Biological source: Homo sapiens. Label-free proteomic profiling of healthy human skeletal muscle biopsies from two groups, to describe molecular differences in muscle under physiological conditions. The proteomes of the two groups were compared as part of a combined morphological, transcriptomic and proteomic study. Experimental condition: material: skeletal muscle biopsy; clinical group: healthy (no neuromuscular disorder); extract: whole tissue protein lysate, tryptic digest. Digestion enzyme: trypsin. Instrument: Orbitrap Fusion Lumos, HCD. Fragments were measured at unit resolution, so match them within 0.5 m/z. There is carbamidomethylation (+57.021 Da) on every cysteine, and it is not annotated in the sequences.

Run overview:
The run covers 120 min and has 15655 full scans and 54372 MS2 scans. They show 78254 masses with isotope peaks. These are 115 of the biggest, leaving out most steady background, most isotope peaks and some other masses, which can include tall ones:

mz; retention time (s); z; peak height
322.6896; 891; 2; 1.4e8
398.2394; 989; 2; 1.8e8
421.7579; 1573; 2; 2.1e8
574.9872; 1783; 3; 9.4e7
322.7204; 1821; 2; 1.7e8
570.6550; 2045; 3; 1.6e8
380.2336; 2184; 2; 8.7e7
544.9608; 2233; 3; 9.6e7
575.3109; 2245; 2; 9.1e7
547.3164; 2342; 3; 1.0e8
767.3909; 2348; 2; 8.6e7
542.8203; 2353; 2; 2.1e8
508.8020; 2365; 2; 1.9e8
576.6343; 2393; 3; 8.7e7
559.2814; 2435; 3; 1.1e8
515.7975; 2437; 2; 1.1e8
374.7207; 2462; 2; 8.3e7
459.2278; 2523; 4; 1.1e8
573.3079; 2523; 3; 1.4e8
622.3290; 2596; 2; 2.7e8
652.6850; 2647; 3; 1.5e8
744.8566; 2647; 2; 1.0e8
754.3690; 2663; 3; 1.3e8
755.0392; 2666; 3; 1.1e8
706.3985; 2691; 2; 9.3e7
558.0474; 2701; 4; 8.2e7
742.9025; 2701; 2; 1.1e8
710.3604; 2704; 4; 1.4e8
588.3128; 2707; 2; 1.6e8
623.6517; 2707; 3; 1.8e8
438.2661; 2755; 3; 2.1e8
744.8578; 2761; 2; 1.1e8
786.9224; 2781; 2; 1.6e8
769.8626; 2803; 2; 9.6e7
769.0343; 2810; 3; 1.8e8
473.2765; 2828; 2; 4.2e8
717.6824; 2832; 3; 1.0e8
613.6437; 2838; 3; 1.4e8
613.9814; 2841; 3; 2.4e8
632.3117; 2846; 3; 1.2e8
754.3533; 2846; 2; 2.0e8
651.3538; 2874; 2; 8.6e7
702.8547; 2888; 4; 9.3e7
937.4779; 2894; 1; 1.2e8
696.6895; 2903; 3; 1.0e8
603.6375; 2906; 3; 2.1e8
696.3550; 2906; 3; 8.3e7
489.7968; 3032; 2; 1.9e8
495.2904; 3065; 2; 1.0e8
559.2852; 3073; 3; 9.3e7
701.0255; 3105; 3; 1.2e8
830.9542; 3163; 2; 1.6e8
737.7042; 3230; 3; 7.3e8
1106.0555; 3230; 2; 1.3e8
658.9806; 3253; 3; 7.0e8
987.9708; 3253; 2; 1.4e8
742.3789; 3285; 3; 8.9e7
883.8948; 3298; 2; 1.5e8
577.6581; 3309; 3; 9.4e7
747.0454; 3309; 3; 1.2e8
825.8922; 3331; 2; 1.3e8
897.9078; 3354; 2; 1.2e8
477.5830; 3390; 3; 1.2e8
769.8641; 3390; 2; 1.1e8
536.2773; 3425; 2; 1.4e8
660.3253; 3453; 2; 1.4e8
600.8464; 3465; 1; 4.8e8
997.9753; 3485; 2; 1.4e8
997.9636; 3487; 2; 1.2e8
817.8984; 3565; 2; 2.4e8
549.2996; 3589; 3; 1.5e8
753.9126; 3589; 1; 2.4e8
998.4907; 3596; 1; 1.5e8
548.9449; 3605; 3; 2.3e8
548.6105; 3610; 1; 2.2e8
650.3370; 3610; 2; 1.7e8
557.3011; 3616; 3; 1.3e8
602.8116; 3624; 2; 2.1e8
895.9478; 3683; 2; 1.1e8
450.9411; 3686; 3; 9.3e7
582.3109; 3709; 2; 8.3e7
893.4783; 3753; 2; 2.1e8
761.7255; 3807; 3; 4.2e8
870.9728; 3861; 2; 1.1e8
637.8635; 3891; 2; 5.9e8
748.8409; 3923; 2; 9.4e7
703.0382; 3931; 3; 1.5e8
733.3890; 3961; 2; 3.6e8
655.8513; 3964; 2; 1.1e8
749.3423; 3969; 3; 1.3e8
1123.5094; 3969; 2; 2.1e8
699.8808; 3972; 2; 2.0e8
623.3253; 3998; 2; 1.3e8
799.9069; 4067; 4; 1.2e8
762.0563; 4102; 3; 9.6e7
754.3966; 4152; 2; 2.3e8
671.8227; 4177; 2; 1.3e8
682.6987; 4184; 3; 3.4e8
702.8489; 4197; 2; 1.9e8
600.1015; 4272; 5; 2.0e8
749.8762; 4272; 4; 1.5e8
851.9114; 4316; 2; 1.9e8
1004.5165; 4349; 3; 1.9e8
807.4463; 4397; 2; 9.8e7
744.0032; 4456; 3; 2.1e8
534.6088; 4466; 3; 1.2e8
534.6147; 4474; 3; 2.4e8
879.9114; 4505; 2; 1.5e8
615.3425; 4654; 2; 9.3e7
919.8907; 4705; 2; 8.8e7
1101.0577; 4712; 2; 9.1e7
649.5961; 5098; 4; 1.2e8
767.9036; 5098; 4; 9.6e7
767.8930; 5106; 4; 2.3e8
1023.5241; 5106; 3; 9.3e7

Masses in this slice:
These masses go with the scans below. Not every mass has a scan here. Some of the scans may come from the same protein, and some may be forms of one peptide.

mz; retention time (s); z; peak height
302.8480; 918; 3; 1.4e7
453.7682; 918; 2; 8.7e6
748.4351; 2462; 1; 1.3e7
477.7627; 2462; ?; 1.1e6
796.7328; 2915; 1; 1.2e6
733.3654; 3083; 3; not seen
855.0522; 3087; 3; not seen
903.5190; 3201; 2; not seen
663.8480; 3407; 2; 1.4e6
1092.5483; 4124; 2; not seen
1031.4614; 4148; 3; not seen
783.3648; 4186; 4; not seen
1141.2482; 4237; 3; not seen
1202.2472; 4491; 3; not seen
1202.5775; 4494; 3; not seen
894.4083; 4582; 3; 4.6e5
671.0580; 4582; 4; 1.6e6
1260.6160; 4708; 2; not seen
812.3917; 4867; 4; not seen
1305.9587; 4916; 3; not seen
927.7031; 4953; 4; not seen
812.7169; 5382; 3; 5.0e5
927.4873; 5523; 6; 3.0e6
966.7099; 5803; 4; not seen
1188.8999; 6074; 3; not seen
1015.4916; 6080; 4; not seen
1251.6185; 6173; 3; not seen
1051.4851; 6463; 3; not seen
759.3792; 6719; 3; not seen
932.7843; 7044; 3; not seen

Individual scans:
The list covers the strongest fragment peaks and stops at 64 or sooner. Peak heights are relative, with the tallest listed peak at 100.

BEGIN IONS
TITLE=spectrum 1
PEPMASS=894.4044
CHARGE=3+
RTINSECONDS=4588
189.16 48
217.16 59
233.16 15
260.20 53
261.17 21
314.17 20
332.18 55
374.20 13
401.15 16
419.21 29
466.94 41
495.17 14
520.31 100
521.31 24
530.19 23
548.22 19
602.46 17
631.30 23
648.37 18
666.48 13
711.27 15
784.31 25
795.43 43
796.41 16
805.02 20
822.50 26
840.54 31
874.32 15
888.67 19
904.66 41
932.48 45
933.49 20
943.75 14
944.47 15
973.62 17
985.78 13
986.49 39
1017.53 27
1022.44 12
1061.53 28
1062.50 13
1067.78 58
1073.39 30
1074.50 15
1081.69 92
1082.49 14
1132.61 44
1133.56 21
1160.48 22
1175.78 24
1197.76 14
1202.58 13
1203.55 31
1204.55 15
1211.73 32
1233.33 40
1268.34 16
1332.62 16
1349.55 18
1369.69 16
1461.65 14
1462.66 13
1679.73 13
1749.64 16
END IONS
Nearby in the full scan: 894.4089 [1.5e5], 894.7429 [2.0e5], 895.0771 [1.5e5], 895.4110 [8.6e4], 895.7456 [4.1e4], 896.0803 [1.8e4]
Candidates:
* SEDSEYYKAFEEAAEHFQPYIK, high
Interpreted peaks:
520.31,y4
1081.69,b18 2+
217.16,b2
1067.78,y17 2+
332.18,b3
260.20,y2
189.16,a2
932.48,y7
1132.61,y9
795.43,y6
904.66,y15 2+
466.94,y7 2+
1233.33,y20 2+
1211.73,b20 2+
1203.55,y10
840.54,y14 2+
1073.39,b9
419.21,b4
1061.53,y8
1017.53,b17 2+
822.50,y20 3+
784.31,y19 3+
521.31,y4 isotope
1175.78,y19 2+
530.19,b5-H2O
631.30,y5-NH3
1133.56,y9 isotope
314.17,b3-H2O
933.49,y7 isotope
805.02,y13 2+
888.67,prec-H2O 3+
548.22,b5
1349.55,b11
648.37,y5
602.46,y10 2+
401.15,b4-H2O
1749.64,b15
796.41,y6 isotope
1332.62,y11
1268.34,b21 2+
1074.50,b9 isotope
874.32,b7
1204.55,y10 isotope
711.27,b6
943.75,b16 2+
1461.65,y12
1062.50,y8 isotope
1202.58,b20-H2O 2+ or b10-H2O
1462.66,y12 isotope
1679.73,y14

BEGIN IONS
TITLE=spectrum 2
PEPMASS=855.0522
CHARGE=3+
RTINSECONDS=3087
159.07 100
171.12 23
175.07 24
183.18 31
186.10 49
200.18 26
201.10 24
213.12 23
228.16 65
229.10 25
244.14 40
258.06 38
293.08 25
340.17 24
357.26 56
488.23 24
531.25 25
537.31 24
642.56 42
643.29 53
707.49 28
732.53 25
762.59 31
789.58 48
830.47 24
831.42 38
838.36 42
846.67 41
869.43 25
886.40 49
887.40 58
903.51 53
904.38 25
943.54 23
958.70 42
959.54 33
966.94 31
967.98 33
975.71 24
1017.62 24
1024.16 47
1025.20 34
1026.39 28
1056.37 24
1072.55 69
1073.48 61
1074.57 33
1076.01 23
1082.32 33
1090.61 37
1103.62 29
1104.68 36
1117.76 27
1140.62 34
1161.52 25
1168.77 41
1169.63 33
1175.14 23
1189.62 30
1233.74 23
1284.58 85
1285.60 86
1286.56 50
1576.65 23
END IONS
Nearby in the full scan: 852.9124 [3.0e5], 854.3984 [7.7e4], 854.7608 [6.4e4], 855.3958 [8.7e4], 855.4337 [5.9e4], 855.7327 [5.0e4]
Candidates:
* LNECLQEVYEPDWPGRDEAN(deam)K, low
* LNECLQ(deam)EVYEPDWPGRDEANK, very low
* LNECLQEVYEPDWPGRDEANK at M+1, very low
Interpreted peaks (best match):
159.07,immonium W
1285.60,y11
228.16,b2
1073.48,y9
887.40,y8 or b7
357.26,b3
903.51,y15 2+
643.29,y11 2+
1286.56,y11 isotope
789.58,y13 2+
1024.16,y17 2+
1168.77,y19 2+
244.14,y2-H2O
1074.57,y9 isotope
200.18,a2
869.43,b7-H2O or y8-H2O
340.17,b3-NH3
537.31,y9 2+

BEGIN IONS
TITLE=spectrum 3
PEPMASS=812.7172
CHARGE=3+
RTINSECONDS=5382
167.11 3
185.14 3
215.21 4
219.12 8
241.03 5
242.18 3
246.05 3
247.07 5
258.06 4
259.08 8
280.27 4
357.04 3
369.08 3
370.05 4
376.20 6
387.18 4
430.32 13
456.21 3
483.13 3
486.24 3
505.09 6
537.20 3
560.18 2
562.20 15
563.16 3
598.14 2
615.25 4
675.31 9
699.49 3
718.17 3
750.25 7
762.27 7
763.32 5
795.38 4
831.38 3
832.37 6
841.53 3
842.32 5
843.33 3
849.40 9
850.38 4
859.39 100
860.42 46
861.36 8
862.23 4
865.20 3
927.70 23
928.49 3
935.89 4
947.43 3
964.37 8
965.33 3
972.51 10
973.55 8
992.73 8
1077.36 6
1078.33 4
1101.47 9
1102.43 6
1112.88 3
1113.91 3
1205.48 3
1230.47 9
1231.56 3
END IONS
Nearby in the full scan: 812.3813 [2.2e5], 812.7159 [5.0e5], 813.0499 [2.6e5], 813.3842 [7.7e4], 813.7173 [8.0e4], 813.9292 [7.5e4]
Candidates:
* VFEEMNVDLQ(deam)EELPSLWNSR, low
* VFEEMNVDLQEELPSLWNSR at M+1, very low
* VFEEMN(deam)VDLQEELPSLWNSR, very low
Interpreted peaks (best match):
859.39,y7
860.42,y7 isotope
562.20,y4
430.32,y7 2+
972.51,y8
849.40,b7
1230.47,y10
1101.47,y9
675.31,y5
219.12,a2
964.37,b8
762.27,y6
750.25,b6
1077.36,b9
832.37,b7-NH3
1102.43,y9 isotope
505.09,b4
247.07,b2
842.32,y7-NH3
1078.33,b9 isotope
850.38,b7 isotope
1231.56,y10 isotope
831.38,b7-H2O
965.33,b8 isotope
563.16,y4 isotope
843.33,y7-NH3 isotope

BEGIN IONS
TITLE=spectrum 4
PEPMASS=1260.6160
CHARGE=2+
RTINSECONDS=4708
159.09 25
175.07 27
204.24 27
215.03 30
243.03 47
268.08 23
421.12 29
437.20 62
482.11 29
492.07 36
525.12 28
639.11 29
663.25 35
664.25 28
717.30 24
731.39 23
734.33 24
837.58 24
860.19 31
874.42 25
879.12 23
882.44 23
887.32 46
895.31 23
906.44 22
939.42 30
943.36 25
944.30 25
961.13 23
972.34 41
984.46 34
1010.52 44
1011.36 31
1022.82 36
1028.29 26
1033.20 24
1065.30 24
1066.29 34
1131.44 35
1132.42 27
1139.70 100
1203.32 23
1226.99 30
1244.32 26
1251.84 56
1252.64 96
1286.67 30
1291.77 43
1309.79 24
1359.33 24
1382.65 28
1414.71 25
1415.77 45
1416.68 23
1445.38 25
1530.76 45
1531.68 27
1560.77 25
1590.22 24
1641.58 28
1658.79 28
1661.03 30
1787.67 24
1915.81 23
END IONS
Candidates:
* IEFSKEQQ(deam)DEFKEAFLLFDR, low
* IEFSKEQ(deam)QDEFKEAFLLFDR, very low
The site of the modification is ambiguous.
Interpreted peaks (best match):
1139.70,y18 2+
437.20,y3
1251.84,prec-H2O 2+
243.03,b2
1010.52,y8
1022.82,y16 2+
663.25,y5
1066.29,y17 2+
1011.36,y8 isotope
215.03,a2
1658.79,y13
1382.65,b11
175.07,y1
1414.71,y11
717.30,b6-NH3
734.33,b6
1915.81,y15

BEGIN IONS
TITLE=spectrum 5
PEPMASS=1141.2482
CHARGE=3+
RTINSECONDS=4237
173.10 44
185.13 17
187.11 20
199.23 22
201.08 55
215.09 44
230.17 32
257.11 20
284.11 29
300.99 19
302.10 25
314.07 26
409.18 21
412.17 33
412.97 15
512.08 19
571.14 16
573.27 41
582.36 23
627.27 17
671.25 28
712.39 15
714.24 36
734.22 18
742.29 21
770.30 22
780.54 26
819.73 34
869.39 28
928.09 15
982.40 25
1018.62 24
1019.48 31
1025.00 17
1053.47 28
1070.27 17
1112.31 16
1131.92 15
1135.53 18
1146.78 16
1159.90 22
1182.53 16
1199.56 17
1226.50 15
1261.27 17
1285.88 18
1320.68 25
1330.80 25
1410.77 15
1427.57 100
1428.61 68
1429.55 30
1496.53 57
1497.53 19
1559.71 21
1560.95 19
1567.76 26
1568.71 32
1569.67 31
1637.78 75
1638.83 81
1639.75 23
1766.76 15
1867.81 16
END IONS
Candidates:
* SLTQPITTEEVVIAATEPIPASCSGGTHPVMAR at M+1, fairly high
Interpreted peaks:
1427.57,y14
1638.83,y16 isotope
1637.78,y16
1428.61,y14 isotope
1496.53,y29 2+
201.08,b2
173.10,a2
573.27,y5
714.24,y14 2+
819.73,y16 2+
412.17,b4-H2O
284.11,b3-H2O
1330.80,y13
302.10,b3
1199.56,b11
1867.81,y18
1182.53,b11-NH3
928.09,y27 3+
1766.76,y17

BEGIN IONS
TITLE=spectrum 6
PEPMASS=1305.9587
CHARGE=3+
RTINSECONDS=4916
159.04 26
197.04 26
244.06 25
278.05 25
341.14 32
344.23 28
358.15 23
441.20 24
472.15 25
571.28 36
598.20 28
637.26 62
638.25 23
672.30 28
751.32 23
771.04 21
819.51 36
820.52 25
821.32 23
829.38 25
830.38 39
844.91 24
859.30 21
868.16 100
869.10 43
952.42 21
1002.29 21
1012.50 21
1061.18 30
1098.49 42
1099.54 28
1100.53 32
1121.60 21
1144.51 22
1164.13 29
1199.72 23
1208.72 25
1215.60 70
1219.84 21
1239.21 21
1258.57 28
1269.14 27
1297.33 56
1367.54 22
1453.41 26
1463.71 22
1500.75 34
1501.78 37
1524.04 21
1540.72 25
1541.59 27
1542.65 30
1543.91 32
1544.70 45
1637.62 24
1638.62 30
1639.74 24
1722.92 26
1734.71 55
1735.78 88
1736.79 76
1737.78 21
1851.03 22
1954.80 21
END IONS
Candidates:
* KVLMVEEPSMNLEWLYGCPPPYHTFEEPVYMK at M+2, medium
* KVLMVEEPSMN(deam)LEWLYGCPPPYHTFEEPVYMK at M+1, very low
A deamidated peptide is hard to tell from a heavier isotope of the unmodified one.
Interpreted peaks (best match):
868.16,y14 2+
637.26,y5
1734.71,y14
571.28,b5
819.51,y13 2+
1500.75,b13
341.14,b3
672.30,a6
1258.57,b11
1541.59,y12 isotope
159.04,immonium W
829.38,b7
278.05,y2
1540.72,y12
472.15,b4
1637.62,y13
441.20,y3
751.32,b13 2+
638.25,y5 isotope
1144.51,b10
771.04,y12 2+

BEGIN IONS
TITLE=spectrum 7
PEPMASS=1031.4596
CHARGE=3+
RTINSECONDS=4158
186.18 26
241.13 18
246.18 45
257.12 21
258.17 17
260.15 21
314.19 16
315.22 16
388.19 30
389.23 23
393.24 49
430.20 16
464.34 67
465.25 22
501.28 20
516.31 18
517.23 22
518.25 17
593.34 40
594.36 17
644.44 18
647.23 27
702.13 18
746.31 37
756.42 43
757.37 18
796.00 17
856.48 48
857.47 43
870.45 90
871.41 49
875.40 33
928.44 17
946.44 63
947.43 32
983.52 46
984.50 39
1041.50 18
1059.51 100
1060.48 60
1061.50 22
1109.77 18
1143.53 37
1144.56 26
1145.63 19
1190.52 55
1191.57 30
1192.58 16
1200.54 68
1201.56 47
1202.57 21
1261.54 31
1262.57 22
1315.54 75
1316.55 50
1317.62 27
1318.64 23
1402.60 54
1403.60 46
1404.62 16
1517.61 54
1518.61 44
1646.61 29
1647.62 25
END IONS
Candidates:
* MKEEEVEALMAGQEDSN(deam)GCINYEAFVK, medium
* MKEEEVEALMAGQEDSNGCIN(deam)YEAFVK, very low
The site of the modification is ambiguous.
Interpreted peaks (best match):
1059.51,b9
870.45,y7
1315.54,y11
1200.54,y10
464.34,y4
946.44,b8
1060.48,b9 isotope
1190.52,b10
1517.61,y13
1402.60,y12
1316.55,y11 isotope
393.24,y3
871.41,y7 isotope
1201.56,y10 isotope
983.52,y8
1403.60,y12 isotope
246.18,y2
1518.61,y13 isotope
756.42,y6
593.34,y5
1143.53,y9
746.31,b6
875.40,b7
947.43,b8 isotope
1261.54,b11
1191.57,b10 isotope
1646.61,y14
647.23,b5
1144.56,y9 isotope
1647.62,y14 isotope
1262.57,b11 isotope
465.25,y4 isotope
260.15,b2
501.28,b4-NH3
757.37,y6 isotope
1109.77,y20 2+
702.13,y12 2+
1041.50,b9-H2O
928.44,b8-H2O
594.36,y5 isotope

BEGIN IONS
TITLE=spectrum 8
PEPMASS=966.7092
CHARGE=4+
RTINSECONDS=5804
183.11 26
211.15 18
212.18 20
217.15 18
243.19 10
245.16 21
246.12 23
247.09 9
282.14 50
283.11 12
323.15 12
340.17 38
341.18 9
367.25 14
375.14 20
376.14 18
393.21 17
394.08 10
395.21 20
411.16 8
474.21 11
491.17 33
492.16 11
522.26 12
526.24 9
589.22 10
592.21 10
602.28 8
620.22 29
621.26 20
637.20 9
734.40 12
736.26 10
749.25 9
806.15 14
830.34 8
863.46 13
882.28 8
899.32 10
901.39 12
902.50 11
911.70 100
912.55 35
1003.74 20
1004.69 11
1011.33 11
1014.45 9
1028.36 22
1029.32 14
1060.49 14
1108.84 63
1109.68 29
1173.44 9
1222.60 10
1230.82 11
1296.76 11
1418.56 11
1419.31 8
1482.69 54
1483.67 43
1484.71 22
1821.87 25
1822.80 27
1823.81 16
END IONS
Candidates:
* MNEVDFYEPFMDEPIAIPN(deam)KPYTEEELVEFVK, low
* MNEVDFYEPFMDEPIAIPNKPYTEEELVEFVK at M+1, low
A deamidated peptide is hard to tell from a heavier isotope of the unmodified one.
Interpreted peaks (best match):
1108.84,y19 2+
1482.69,y12
1483.67,y12 isotope
246.12,y2
1028.36,b8
375.14,b3
393.21,y3
1060.49,y18 2+
1029.32,b8 isotope
806.15,y13 2+
863.46,y7
522.26,y4
734.40,y6
1418.56,y24 2+
474.21,b4
1296.76,y22 2+
1011.33,b8-NH3
589.22,b5
1222.60,y10
736.26,b6
899.32,b7
1173.44,y20 2+
882.28,b7-NH3

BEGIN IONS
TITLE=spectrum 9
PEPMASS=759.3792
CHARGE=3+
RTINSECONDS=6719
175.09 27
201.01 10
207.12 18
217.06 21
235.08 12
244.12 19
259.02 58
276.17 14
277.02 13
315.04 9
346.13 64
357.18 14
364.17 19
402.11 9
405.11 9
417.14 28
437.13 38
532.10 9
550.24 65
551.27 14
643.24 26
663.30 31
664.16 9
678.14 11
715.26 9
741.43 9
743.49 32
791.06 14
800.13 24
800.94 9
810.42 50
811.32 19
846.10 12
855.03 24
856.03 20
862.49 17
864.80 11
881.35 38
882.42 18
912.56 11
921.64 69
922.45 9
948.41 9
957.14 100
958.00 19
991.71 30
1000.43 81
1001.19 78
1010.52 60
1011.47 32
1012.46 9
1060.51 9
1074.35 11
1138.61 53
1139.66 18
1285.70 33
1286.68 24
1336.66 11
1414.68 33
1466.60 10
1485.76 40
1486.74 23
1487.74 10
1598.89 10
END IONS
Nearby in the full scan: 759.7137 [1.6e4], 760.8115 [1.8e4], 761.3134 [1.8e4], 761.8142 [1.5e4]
Candidates:
* (ac)-SFSADQIAEFKEAFLLFDR, high
Interpreted peaks:
957.14,y16 2+
1000.43,y17 2+
921.64,y15 2+
550.24,y4
346.13,b3-H2O
1010.52,y8
259.02,b2-H2O
1138.61,y9
810.42,y6
1485.76,y12
437.13,y3
881.35,y7
1285.70,y10
1414.68,y11
743.49,y12 2+
1011.47,y8 isotope
663.30,y5
991.71,y17-H2O 2+
417.14,b4-H2O
175.09,y1
643.24,y10 2+
800.13,y13 2+
1286.68,y10 isotope
855.03,b15-H2O 2+ or y14-H2O 2+
1486.74,y12 isotope
364.17,b3
811.32,y6 isotope
1139.66,y9 isotope
882.42,y7 isotope
862.49,b8
551.27,y4 isotope
791.06,y13-H2O 2+
678.14,b6
1074.35,y18 2+
1598.89,y13
1466.60,b13
532.10,b5-H2O
664.16,y5 isotope

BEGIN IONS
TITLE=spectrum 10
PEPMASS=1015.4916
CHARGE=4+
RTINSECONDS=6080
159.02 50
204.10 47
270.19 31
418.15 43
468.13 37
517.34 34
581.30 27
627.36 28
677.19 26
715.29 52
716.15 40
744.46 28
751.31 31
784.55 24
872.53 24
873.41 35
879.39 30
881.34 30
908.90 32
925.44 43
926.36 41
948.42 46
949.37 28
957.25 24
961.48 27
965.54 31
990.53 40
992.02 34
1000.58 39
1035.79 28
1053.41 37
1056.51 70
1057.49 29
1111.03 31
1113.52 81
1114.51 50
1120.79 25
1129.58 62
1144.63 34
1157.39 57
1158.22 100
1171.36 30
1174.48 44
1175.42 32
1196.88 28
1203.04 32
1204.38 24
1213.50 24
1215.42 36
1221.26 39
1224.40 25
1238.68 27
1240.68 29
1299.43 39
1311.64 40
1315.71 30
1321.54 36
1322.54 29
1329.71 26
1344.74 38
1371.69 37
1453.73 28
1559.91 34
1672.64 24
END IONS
Candidates:
* ERWENPLMGWASTADPLSNMVLTFSTKEDAVSFAEK at M+1, low
* ERWENPLMGWASTADPLSN(deam)MVLTFSTKEDAVSFAEK, very low
* ERWEN(deam)PLMGWASTADPLSNMVLTFSTKEDAVSFAEK, very low
Interpreted peaks (best match):
1113.52,b9
1056.51,b8
1157.39,y21 2+
715.29,b5
159.02,immonium W
1114.51,b9 isotope
925.44,b7
1311.64,y12
1344.74,y25 2+
1215.42,y22 2+
1559.91,y14
751.31,y7
1057.49,b8 isotope
581.30,y5
1672.64,y31 2+ or y15

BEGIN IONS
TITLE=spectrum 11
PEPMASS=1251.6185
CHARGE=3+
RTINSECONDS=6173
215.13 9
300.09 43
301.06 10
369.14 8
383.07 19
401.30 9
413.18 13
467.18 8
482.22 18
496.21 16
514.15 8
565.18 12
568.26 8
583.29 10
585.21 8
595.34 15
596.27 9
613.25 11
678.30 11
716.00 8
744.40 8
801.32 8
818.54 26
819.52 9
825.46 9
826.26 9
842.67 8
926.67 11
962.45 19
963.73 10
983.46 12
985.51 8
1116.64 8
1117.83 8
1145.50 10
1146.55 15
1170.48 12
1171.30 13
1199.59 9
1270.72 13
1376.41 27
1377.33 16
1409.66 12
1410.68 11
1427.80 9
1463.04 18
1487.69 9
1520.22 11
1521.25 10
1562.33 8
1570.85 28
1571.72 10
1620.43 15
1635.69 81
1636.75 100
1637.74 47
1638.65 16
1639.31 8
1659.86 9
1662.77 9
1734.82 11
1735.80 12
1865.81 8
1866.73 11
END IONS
Candidates:
* LGELTVTDATPDSLSLSWMVPEGQ(deam)FDHFLVQYR, medium
Interpreted peaks:
1636.75,y13
1635.69,b30-H2O 2+ or b30-NH3 2+
1637.74,y13 isotope
300.09,b3
1570.85,y27 2+
1376.41,y23 2+
962.45,y7
1463.04,y25 2+
496.21,b5-H2O
595.34,b6-H2O
1620.43,y28 2+
1270.72,y21 2+
413.18,b4
983.46,b10-H2O
1735.80,y14
565.18,y4
1170.48,y19 2+
1520.22,y26 2+
1866.73,y15
678.30,y5
613.25,b6
825.46,y6
514.15,b5
801.32,a8

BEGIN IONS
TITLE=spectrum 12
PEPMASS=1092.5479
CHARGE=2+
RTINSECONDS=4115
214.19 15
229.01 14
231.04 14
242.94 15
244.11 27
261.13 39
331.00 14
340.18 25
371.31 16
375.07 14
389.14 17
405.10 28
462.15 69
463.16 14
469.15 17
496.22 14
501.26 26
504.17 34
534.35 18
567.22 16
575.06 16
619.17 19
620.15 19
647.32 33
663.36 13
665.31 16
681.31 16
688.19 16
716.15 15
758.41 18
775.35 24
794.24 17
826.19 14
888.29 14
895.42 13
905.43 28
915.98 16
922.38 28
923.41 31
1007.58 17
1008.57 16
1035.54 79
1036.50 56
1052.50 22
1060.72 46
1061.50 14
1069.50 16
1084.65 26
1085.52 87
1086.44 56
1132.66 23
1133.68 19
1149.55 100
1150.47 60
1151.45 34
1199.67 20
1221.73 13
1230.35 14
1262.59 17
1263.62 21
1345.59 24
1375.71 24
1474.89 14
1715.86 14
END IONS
Candidates:
* KIEFEQFLPM(ox)MQAISNNK, low
* KIEFEQFLPMM(ox)QAISNNK, low
The site of the modification is ambiguous.
Interpreted peaks (best match):
1149.55,y10
1035.54,b8
462.15,y4
1150.47,y10 isotope
1036.50,b8 isotope
261.13,y2
647.32,b5
922.38,b7
905.43,y8 or b7-NH3
244.11,y2-NH3
501.26,b4-NH3
775.35,b6
1132.66,b9
1052.50,y9
1133.68,b9 isotope
758.41,b6-NH3
1262.59,y11
1007.58,a8
371.31,b3
214.19,a2
463.16,y4 isotope
375.07,y3

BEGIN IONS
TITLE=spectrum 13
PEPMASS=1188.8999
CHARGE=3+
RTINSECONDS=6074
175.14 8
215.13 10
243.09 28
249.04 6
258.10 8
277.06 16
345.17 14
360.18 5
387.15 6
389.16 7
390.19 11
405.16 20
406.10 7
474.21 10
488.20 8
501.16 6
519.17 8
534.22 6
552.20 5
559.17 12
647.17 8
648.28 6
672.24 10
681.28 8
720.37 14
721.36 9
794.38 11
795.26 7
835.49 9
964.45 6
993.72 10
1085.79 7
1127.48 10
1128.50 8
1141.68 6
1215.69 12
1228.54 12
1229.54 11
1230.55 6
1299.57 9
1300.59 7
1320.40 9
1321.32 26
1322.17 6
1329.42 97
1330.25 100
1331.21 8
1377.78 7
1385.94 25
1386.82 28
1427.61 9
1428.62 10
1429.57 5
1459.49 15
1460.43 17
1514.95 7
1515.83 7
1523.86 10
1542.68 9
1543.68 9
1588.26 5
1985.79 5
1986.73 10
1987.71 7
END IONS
Candidates:
* IEFEQFLPMMQAISNN(deam)KDQATYEDFVEGLR, very low
* IEFEQFLPMMQAISN(deam)NKDQATYEDFVEGLR, very low
* IEFEQFLPMMQAISNNKDQ(deam)ATYEDFVEGLR, very low
* IEFEQFLPMMQ(deam)AISNNKDQATYEDFVEGLR, very low
The site of the modification is ambiguous.
Interpreted peaks (best match):
1329.42,y23 2+
243.09,b2
1385.94,y24 2+
1459.49,y25 2+
345.17,y3
720.37,y6
1215.69,y21 2+
1228.54,y10
390.19,b3
794.38,b6
1229.54,y10 isotope
474.21,y4
1986.73,y17
993.72,y17 2+
1523.86,y26 2+
1127.48,y9
1428.62,y12 isotope
215.13,a2
1543.68,y13 isotope
1427.61,y12
835.49,y7
1299.57,y11
1542.68,y13
647.17,b5
519.17,b4
175.14,y1
1128.50,y9 isotope
795.26,b6 isotope
1300.59,y11 isotope
1987.71,y17 isotope
1085.79,y19 2+
964.45,y8
501.16,b4-H2O
1588.26,y27 2+

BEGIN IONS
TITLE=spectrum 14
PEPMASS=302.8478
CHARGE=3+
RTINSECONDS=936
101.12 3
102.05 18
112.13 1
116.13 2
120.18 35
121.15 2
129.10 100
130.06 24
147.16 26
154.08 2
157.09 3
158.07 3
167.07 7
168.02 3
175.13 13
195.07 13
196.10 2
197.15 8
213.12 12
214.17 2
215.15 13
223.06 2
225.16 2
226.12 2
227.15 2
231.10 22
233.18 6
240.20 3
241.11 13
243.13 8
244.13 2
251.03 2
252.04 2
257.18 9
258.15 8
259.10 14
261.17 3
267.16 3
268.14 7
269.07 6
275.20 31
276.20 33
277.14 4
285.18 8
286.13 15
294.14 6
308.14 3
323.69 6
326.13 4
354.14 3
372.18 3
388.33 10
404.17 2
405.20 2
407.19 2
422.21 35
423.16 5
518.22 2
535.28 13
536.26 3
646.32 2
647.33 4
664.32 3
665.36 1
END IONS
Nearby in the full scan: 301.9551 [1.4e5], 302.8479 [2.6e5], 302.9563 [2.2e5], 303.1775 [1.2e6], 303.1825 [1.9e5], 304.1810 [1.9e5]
Candidates:
* IEEIFKK, fairly high
Interpreted peaks:
129.10,y1-H2O
422.21,y3
120.18,immonium F
275.20,y2
147.16,y1
535.28,y4
215.15,a2
388.33,y6-H2O 2+
257.18,y2-H2O
268.14,y4 2+
423.16,y3 isotope
354.14,b3-H2O
372.18,b3
536.26,y4 isotope
664.32,y5
225.16,b2-H2O
665.36,y5 isotope

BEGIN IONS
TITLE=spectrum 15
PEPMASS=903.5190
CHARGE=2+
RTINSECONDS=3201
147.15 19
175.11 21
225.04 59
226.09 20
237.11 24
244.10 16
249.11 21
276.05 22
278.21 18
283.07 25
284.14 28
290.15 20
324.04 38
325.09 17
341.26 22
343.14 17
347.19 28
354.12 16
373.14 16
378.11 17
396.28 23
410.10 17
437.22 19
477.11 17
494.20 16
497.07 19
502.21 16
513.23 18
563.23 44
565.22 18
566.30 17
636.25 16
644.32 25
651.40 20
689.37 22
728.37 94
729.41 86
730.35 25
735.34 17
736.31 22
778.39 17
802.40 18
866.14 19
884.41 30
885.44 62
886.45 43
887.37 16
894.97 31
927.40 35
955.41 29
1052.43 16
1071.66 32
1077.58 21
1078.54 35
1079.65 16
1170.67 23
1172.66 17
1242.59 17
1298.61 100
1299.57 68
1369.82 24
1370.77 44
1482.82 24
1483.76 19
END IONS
Candidates:
* HSVLGAAVSVGVPQ(deam)GVSLK, medium
Interpreted peaks:
729.41,y7
885.44,y9
225.04,b2
886.45,y9 isotope
324.04,b3
1071.66,y11
347.19,y3
730.35,y7 isotope
1369.82,y15
1482.82,y16
1170.67,y12
1077.58,b12
437.22,b4
147.15,y1
1483.76,y16 isotope
565.22,b6
735.34,b8
494.20,b5
636.25,b7

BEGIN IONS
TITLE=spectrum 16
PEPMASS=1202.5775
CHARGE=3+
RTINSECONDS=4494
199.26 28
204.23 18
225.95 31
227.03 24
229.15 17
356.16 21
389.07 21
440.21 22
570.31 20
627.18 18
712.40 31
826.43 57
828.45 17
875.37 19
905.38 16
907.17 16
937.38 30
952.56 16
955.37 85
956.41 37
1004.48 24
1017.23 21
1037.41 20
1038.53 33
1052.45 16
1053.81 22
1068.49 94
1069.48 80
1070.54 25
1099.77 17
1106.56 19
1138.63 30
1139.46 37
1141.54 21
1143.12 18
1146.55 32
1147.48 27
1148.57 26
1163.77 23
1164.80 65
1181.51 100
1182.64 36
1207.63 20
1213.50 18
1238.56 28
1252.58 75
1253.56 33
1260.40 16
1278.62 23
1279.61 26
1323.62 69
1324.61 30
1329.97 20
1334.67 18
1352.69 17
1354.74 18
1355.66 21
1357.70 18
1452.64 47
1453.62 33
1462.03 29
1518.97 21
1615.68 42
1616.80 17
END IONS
Candidates:
* LLGGQTSYQSAGDPKEDELYEAAIIETNCIYR at M+1, fairly high
Interpreted peaks:
1181.51,y9
1068.49,y8
955.37,y7
1069.48,y8 isotope
1252.58,y10
1323.62,y11
1164.80,y31 3+
826.43,y6
1452.64,y12
1615.68,y13
956.41,y7 isotope
1182.64,y9 isotope
1453.62,y12 isotope
1253.56,y10 isotope
1324.61,y11 isotope
937.38,y7-H2O
1278.62,b13
1141.54,b21 2+
570.31,b6
1106.56,b11 or y18-H2O 2+
1616.80,y13 isotope

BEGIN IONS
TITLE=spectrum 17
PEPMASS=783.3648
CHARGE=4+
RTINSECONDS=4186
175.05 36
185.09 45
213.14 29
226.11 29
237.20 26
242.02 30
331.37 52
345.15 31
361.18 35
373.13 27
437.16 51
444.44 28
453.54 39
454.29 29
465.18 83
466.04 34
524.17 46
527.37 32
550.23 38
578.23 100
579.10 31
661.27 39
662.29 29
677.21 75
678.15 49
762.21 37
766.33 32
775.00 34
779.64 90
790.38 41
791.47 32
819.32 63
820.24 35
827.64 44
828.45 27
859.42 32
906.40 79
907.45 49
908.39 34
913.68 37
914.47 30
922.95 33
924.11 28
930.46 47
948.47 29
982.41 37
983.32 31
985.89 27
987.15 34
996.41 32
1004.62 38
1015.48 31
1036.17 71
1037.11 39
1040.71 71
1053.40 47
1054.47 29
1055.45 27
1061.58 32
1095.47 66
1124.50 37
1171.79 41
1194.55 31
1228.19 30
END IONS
Candidates:
* CSPHLVLS(-h2o)ALTSDNHGATYAFSGTHYWR, low
* CSPHLVLSALT(-h2o)SDNHGATYAFSGTHYWR, very low
* CSPHLVLSALTSD(-h2o)NHGATYAFSGTHYWR, very low
* CS(-h2o)PHLVLSALTSDNHGATYAFSGTHYWR, very low
The site of the modification is ambiguous.
Interpreted peaks (best match):
906.40,y7
1036.17,y18 2+
819.32,y6
907.45,y7 isotope
1053.40,y8
524.17,y3
661.27,y4
762.21,y5
1124.50,y9
175.05,y1
361.18,y2
820.24,y6 isotope
345.15,b3
1054.47,y8 isotope
985.89,y17 2+

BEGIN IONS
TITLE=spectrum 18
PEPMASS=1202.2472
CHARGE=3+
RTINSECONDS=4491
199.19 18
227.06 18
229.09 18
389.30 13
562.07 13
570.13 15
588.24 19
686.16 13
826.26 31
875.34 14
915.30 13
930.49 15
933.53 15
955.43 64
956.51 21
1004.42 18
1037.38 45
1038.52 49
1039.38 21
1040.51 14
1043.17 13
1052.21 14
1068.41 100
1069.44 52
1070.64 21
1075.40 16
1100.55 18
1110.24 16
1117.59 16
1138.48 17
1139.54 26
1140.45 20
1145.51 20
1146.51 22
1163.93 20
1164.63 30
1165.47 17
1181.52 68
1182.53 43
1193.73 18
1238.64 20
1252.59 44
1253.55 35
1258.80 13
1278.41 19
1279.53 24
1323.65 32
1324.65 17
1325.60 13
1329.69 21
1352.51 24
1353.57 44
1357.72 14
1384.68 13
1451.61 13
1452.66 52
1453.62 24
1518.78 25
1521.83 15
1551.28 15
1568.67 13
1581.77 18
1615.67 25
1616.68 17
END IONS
Candidates:
* LLGGQTSYQSAGDPKEDELYEAAIIETNCIYR, fairly high
Interpreted peaks:
1068.41,y8
1181.52,y9
955.43,y7
1452.66,y12
1069.44,y8 isotope
1252.59,y10
1182.53,y9 isotope
1253.55,y10 isotope
1323.65,y11
826.26,y6
1615.67,y13
1453.62,y12 isotope
1146.51,b12-NH3
956.51,y7 isotope
1145.51,b12-H2O
1163.93,y19 2+
1278.41,b13
199.19,a2
227.06,b2
1616.68,y13 isotope
1324.65,y11 isotope
570.13,b6
1568.67,y27 2+ or b29-H2O 2+

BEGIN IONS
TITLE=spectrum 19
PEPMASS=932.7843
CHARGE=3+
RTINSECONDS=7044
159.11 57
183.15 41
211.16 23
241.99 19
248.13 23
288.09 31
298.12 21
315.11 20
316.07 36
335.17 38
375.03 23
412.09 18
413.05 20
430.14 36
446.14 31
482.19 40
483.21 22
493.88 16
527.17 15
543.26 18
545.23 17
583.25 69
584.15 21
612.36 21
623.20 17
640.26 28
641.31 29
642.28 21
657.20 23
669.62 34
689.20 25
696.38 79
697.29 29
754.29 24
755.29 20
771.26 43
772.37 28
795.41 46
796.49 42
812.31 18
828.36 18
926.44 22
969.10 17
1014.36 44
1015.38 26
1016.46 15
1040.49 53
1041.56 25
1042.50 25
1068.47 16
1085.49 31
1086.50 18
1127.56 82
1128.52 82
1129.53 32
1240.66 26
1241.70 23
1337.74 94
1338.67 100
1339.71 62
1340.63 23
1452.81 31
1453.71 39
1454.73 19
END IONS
Candidates:
* WENPLMGWASTADPLSNMVLTFSTK, high
Interpreted peaks:
1337.74,y12
1127.56,y10
696.38,y6
583.25,y5
159.11,immonium W
1040.49,y9
795.41,y7
1014.36,b8
771.26,b6
482.19,y4
335.17,y3
316.07,b2
430.14,b3
669.62,y12 2+
288.09,a2
1452.81,y13
1085.49,b9
697.29,y6 isotope
640.26,b5
1015.38,b8 isotope
1240.66,y11
1041.56,y9 isotope
754.29,b6-NH3
1241.70,y11 isotope
248.13,y2
926.44,y8
298.12,b2-H2O
584.15,y5 isotope
413.05,b3-NH3
412.09,b3-H2O
828.36,b7
1086.50,b9 isotope
543.26,b9 2+
623.20,b5-NH3
1068.47,b9-NH3
527.17,b4

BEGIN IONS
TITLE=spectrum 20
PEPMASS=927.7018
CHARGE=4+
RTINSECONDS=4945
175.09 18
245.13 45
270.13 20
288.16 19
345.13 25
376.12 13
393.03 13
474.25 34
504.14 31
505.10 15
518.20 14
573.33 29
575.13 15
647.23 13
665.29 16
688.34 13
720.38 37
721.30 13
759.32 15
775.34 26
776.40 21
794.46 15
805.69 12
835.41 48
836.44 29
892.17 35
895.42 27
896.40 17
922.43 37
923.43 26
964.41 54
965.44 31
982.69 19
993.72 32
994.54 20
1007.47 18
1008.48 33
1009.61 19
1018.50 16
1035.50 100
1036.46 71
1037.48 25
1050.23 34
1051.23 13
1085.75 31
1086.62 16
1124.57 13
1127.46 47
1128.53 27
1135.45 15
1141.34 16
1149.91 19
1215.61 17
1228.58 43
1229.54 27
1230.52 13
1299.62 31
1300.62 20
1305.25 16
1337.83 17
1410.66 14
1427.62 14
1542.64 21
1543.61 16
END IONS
Candidates:
* KIEFEQFLPMM(ox)QAISNNKDQATYEDFVEGLR, low
* KIEFEQFLPM(ox)MQAISNNKDQATYEDFVEGLR, low
The site of the modification is ambiguous.
Interpreted peaks (best match):
1035.50,b8
1036.46,b8 isotope
964.41,y8
835.41,y7
1127.46,y9
1228.58,y10
922.43,b7
720.38,y6
474.25,y4
1050.23,y18 2+
993.72,y17 2+
1299.62,y11
965.44,y8 isotope
1085.75,y19 2+
836.44,y7 isotope
573.33,y5
1128.53,y9 isotope
1229.54,y10 isotope
923.43,b7 isotope
775.34,b6
345.13,y3
1542.64,y13
1300.62,y11 isotope
270.13,y2-H2O
1149.91,y20 2+
288.16,y2
175.09,y1
1018.50,b8-NH3
1543.61,y13 isotope
1427.62,y12
518.20,b4 or b8 2+
1410.66,b11
721.30,y6 isotope
647.23,b5
805.69,b13 2+

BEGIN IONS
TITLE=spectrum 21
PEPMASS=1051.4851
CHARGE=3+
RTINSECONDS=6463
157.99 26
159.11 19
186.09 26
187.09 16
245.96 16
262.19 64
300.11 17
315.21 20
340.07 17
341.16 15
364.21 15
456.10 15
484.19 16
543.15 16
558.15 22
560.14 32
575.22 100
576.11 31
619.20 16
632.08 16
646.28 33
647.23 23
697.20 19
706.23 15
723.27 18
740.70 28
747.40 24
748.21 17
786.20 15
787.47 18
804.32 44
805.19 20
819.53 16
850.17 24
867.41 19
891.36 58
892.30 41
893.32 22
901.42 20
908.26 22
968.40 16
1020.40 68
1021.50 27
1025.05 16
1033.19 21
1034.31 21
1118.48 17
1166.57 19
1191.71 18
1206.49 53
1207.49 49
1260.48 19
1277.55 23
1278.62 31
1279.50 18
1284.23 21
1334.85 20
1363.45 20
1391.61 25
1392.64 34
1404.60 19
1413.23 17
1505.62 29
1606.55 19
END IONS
Candidates:
* NAENMYYFSELALTLNAWESGTAPTDSR at M+1, fairly high
* NAENMYYFSELALTLN(deam)AWESGTAPTDSR, very low
A deamidated peptide is hard to tell from a heavier isotope of the unmodified one.
Interpreted peaks (best match):
575.22,y5
1020.40,y10
262.19,y2
891.36,y9
1206.49,y11
1207.49,y11 isotope
804.32,y8
892.30,y9 isotope
646.28,y6
560.14,b5
576.11,y5 isotope
1021.50,y10 isotope
186.09,b2
1391.61,y13
747.40,y7
1277.55,y12
558.15,y5-NH3
805.19,y8 isotope
315.21,b3
1260.48,y12-NH3
723.27,b6
543.15,b5-NH3
706.23,b6-NH3

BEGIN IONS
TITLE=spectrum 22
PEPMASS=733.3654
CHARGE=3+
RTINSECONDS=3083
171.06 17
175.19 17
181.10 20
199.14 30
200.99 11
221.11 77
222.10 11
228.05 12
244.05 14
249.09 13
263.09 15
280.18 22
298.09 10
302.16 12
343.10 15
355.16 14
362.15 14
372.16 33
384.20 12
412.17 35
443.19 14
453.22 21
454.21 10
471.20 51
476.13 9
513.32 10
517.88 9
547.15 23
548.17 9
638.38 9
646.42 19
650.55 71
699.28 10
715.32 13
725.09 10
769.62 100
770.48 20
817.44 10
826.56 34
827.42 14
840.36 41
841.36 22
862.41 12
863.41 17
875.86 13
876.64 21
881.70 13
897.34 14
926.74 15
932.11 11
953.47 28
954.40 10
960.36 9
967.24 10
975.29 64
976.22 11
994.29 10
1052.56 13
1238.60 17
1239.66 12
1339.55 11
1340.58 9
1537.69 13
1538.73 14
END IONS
Candidates:
* TFPTVN(deam)PTTGEVIGHVAEGDR, low
* TFPTVNPTTGEVIGHVAEGDR at M+1, very low
A deamidated peptide is hard to tell from a heavier isotope of the unmodified one.
Interpreted peaks (best match):
769.62,y15 2+
221.11,a2
650.55,y19 3+
975.29,y19 2+
840.36,y8
826.56,b16 2+
953.47,y9
547.15,y5
876.64,y17 2+
646.42,y6
1238.60,y12
175.19,y1
1538.73,y15 isotope
1537.69,y15
249.09,b2
1052.56,y10
1239.66,y12 isotope
862.41,b17 2+
1339.55,y13
954.40,y9 isotope
513.32,y15 3+
817.44,b16-H2O 2+
548.17,y5 isotope
1340.58,y13 isotope
960.36,b9
517.88,y10-H2O 2+
476.13,y4

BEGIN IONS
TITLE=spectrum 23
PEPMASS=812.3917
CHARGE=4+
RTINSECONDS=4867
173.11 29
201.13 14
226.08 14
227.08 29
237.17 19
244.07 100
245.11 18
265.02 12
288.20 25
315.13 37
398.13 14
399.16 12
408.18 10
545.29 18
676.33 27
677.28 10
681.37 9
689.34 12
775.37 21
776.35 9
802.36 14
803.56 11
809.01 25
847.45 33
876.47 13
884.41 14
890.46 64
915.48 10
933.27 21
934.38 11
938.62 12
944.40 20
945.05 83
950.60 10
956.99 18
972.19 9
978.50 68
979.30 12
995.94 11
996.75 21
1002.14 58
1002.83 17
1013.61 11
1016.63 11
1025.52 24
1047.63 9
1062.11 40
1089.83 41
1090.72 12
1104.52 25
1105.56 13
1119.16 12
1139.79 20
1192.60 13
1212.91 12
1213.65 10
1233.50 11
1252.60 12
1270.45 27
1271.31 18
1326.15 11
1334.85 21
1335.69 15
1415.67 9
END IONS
Candidates:
* DQATYEDFVEGLRVFDKEGNGTVMGAELR, high
Interpreted peaks:
244.07,b2
978.50,y26 3+
890.46,y24 3+
1002.14,y27 3+
1089.83,y20 2+
315.13,b3
847.45,y23 3+
227.08,b2-NH3
1270.45,y23 2+
676.33,y6
288.20,y2
1104.52,y11
809.01,y22 3+
1025.52,y19 2+
996.75,y18 2+
775.37,y7
1334.85,y24 2+
944.40,b26 3+ or y25 3+
545.29,y5
398.13,b4-H2O
226.08,b2-H2O
1105.56,y11 isotope
876.47,y8
1212.91,y22 2+
1233.50,y12
677.28,y6 isotope
915.48,y9-H2O
1047.63,y10
681.37,y13 2+
776.35,y7 isotope
1415.67,b26 2+

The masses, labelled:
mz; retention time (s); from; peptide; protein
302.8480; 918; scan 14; IEEIFKK; -
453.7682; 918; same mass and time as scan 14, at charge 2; IEEIFKK; -
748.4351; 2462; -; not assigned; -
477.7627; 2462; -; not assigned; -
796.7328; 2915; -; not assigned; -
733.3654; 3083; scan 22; TFPTVN(deam)PTTGEVIGHVAEGDR (uncertain); ALDH1B1
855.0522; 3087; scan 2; LNECLQEVYEPDWPGRDEAN(deam)K (modification uncertain); BIN1
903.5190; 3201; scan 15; HSVLGAAVSVGVPQ(deam)GVSLK (uncertain); DNAJC11, if the peptide is right
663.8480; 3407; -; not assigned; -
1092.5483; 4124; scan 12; KIEFEQFLPM(ox)MQAISNNK (site uncertain); MYL1
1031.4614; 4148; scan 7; MKEEEVEALMAGQEDSN(deam)GCINYEAFVK (site uncertain); MYL1
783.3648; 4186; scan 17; CSPHLVLS(-h2o)ALTSDNHGATYAFSGTHYWR (only a guess); HPX, if the peptide is right
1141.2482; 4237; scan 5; SLTQPITTEEVVIAATEPIPASCSGGTHPVMAR at M+1; SVIL
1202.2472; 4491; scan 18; LLGGQTSYQSAGDPKEDELYEAAIIETNCIYR; SVIL
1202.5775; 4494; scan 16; LLGGQTSYQSAGDPKEDELYEAAIIETNCIYR at M+1; SVIL
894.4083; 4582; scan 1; SEDSEYYKAFEEAAEHFQPYIK; CASQ2
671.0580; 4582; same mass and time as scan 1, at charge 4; SEDSEYYKAFEEAAEHFQPYIK; CASQ2
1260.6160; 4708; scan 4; IEFSKEQQ(deam)DEFKEAFLLFDR (only a guess); MYL1, if the peptide is right
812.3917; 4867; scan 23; DQATYEDFVEGLRVFDKEGNGTVMGAELR; MYL1
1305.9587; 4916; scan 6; KVLMVEEPSMNLEWLYGCPPPYHTFEEPVYMK at M+2 (uncertain); MT-CO1
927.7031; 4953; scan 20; KIEFEQFLPMM(ox)QAISNNKDQATYEDFVEGLR (site uncertain); MYL1
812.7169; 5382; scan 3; VFEEMNVDLQ(deam)EELPSLWNSR (only a guess); BIN1, if the peptide is right
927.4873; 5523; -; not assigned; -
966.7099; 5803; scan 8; MNEVDFYEPFMDEPIAIPN(deam)KPYTEEELVEFVK (uncertain); CASQ2
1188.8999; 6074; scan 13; IEFEQFLPMMQAISNN(deam)KDQATYEDFVEGLR (site uncertain); MYL1
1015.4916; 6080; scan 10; ERWENPLMGWASTADPLSNMVLTFSTKEDAVSFAEK at M+1 (modification uncertain); NDUFS4
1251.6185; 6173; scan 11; LGELTVTDATPDSLSLSWMVPEGQ(deam)FDHFLVQYR (uncertain); TNXB, if the peptide is right
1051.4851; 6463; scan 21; NAENMYYFSELALTLNAWESGTAPTDSR at M+1; OSBP
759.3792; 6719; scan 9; (ac)-SFSADQIAEFKEAFLLFDR; a variant or close relative of MYL1
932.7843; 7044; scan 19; WENPLMGWASTADPLSNMVLTFSTK; NDUFS4

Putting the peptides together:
- Scans 1 and 8: 2 peptides of Calsequestrin-2 (CASQ2, O14958). These scans cover residues 173-194 and 211-242 of its 399 residues.
- Scans 5, 16 and 18: 2 peptides of Supervillin (SVIL, O95425). These scans cover residues 734-766 and 1536-1567 of its 2214 residues.
- Scans 7, 9, 12, 13, 20 and 23: 6 peptides of Myosin light chain 1/3, skeletal muscle isoform (MYL1, P05976) or of its close relatives. Scan 4 may belong here too.
- Scans 10 and 19: 2 peptides of NADH dehydrogenase [ubiquinone] iron-sulfur protein 4, mitochondrial (NDUFS4, O43181). These scans cover residues 105-140 of its 175 residues.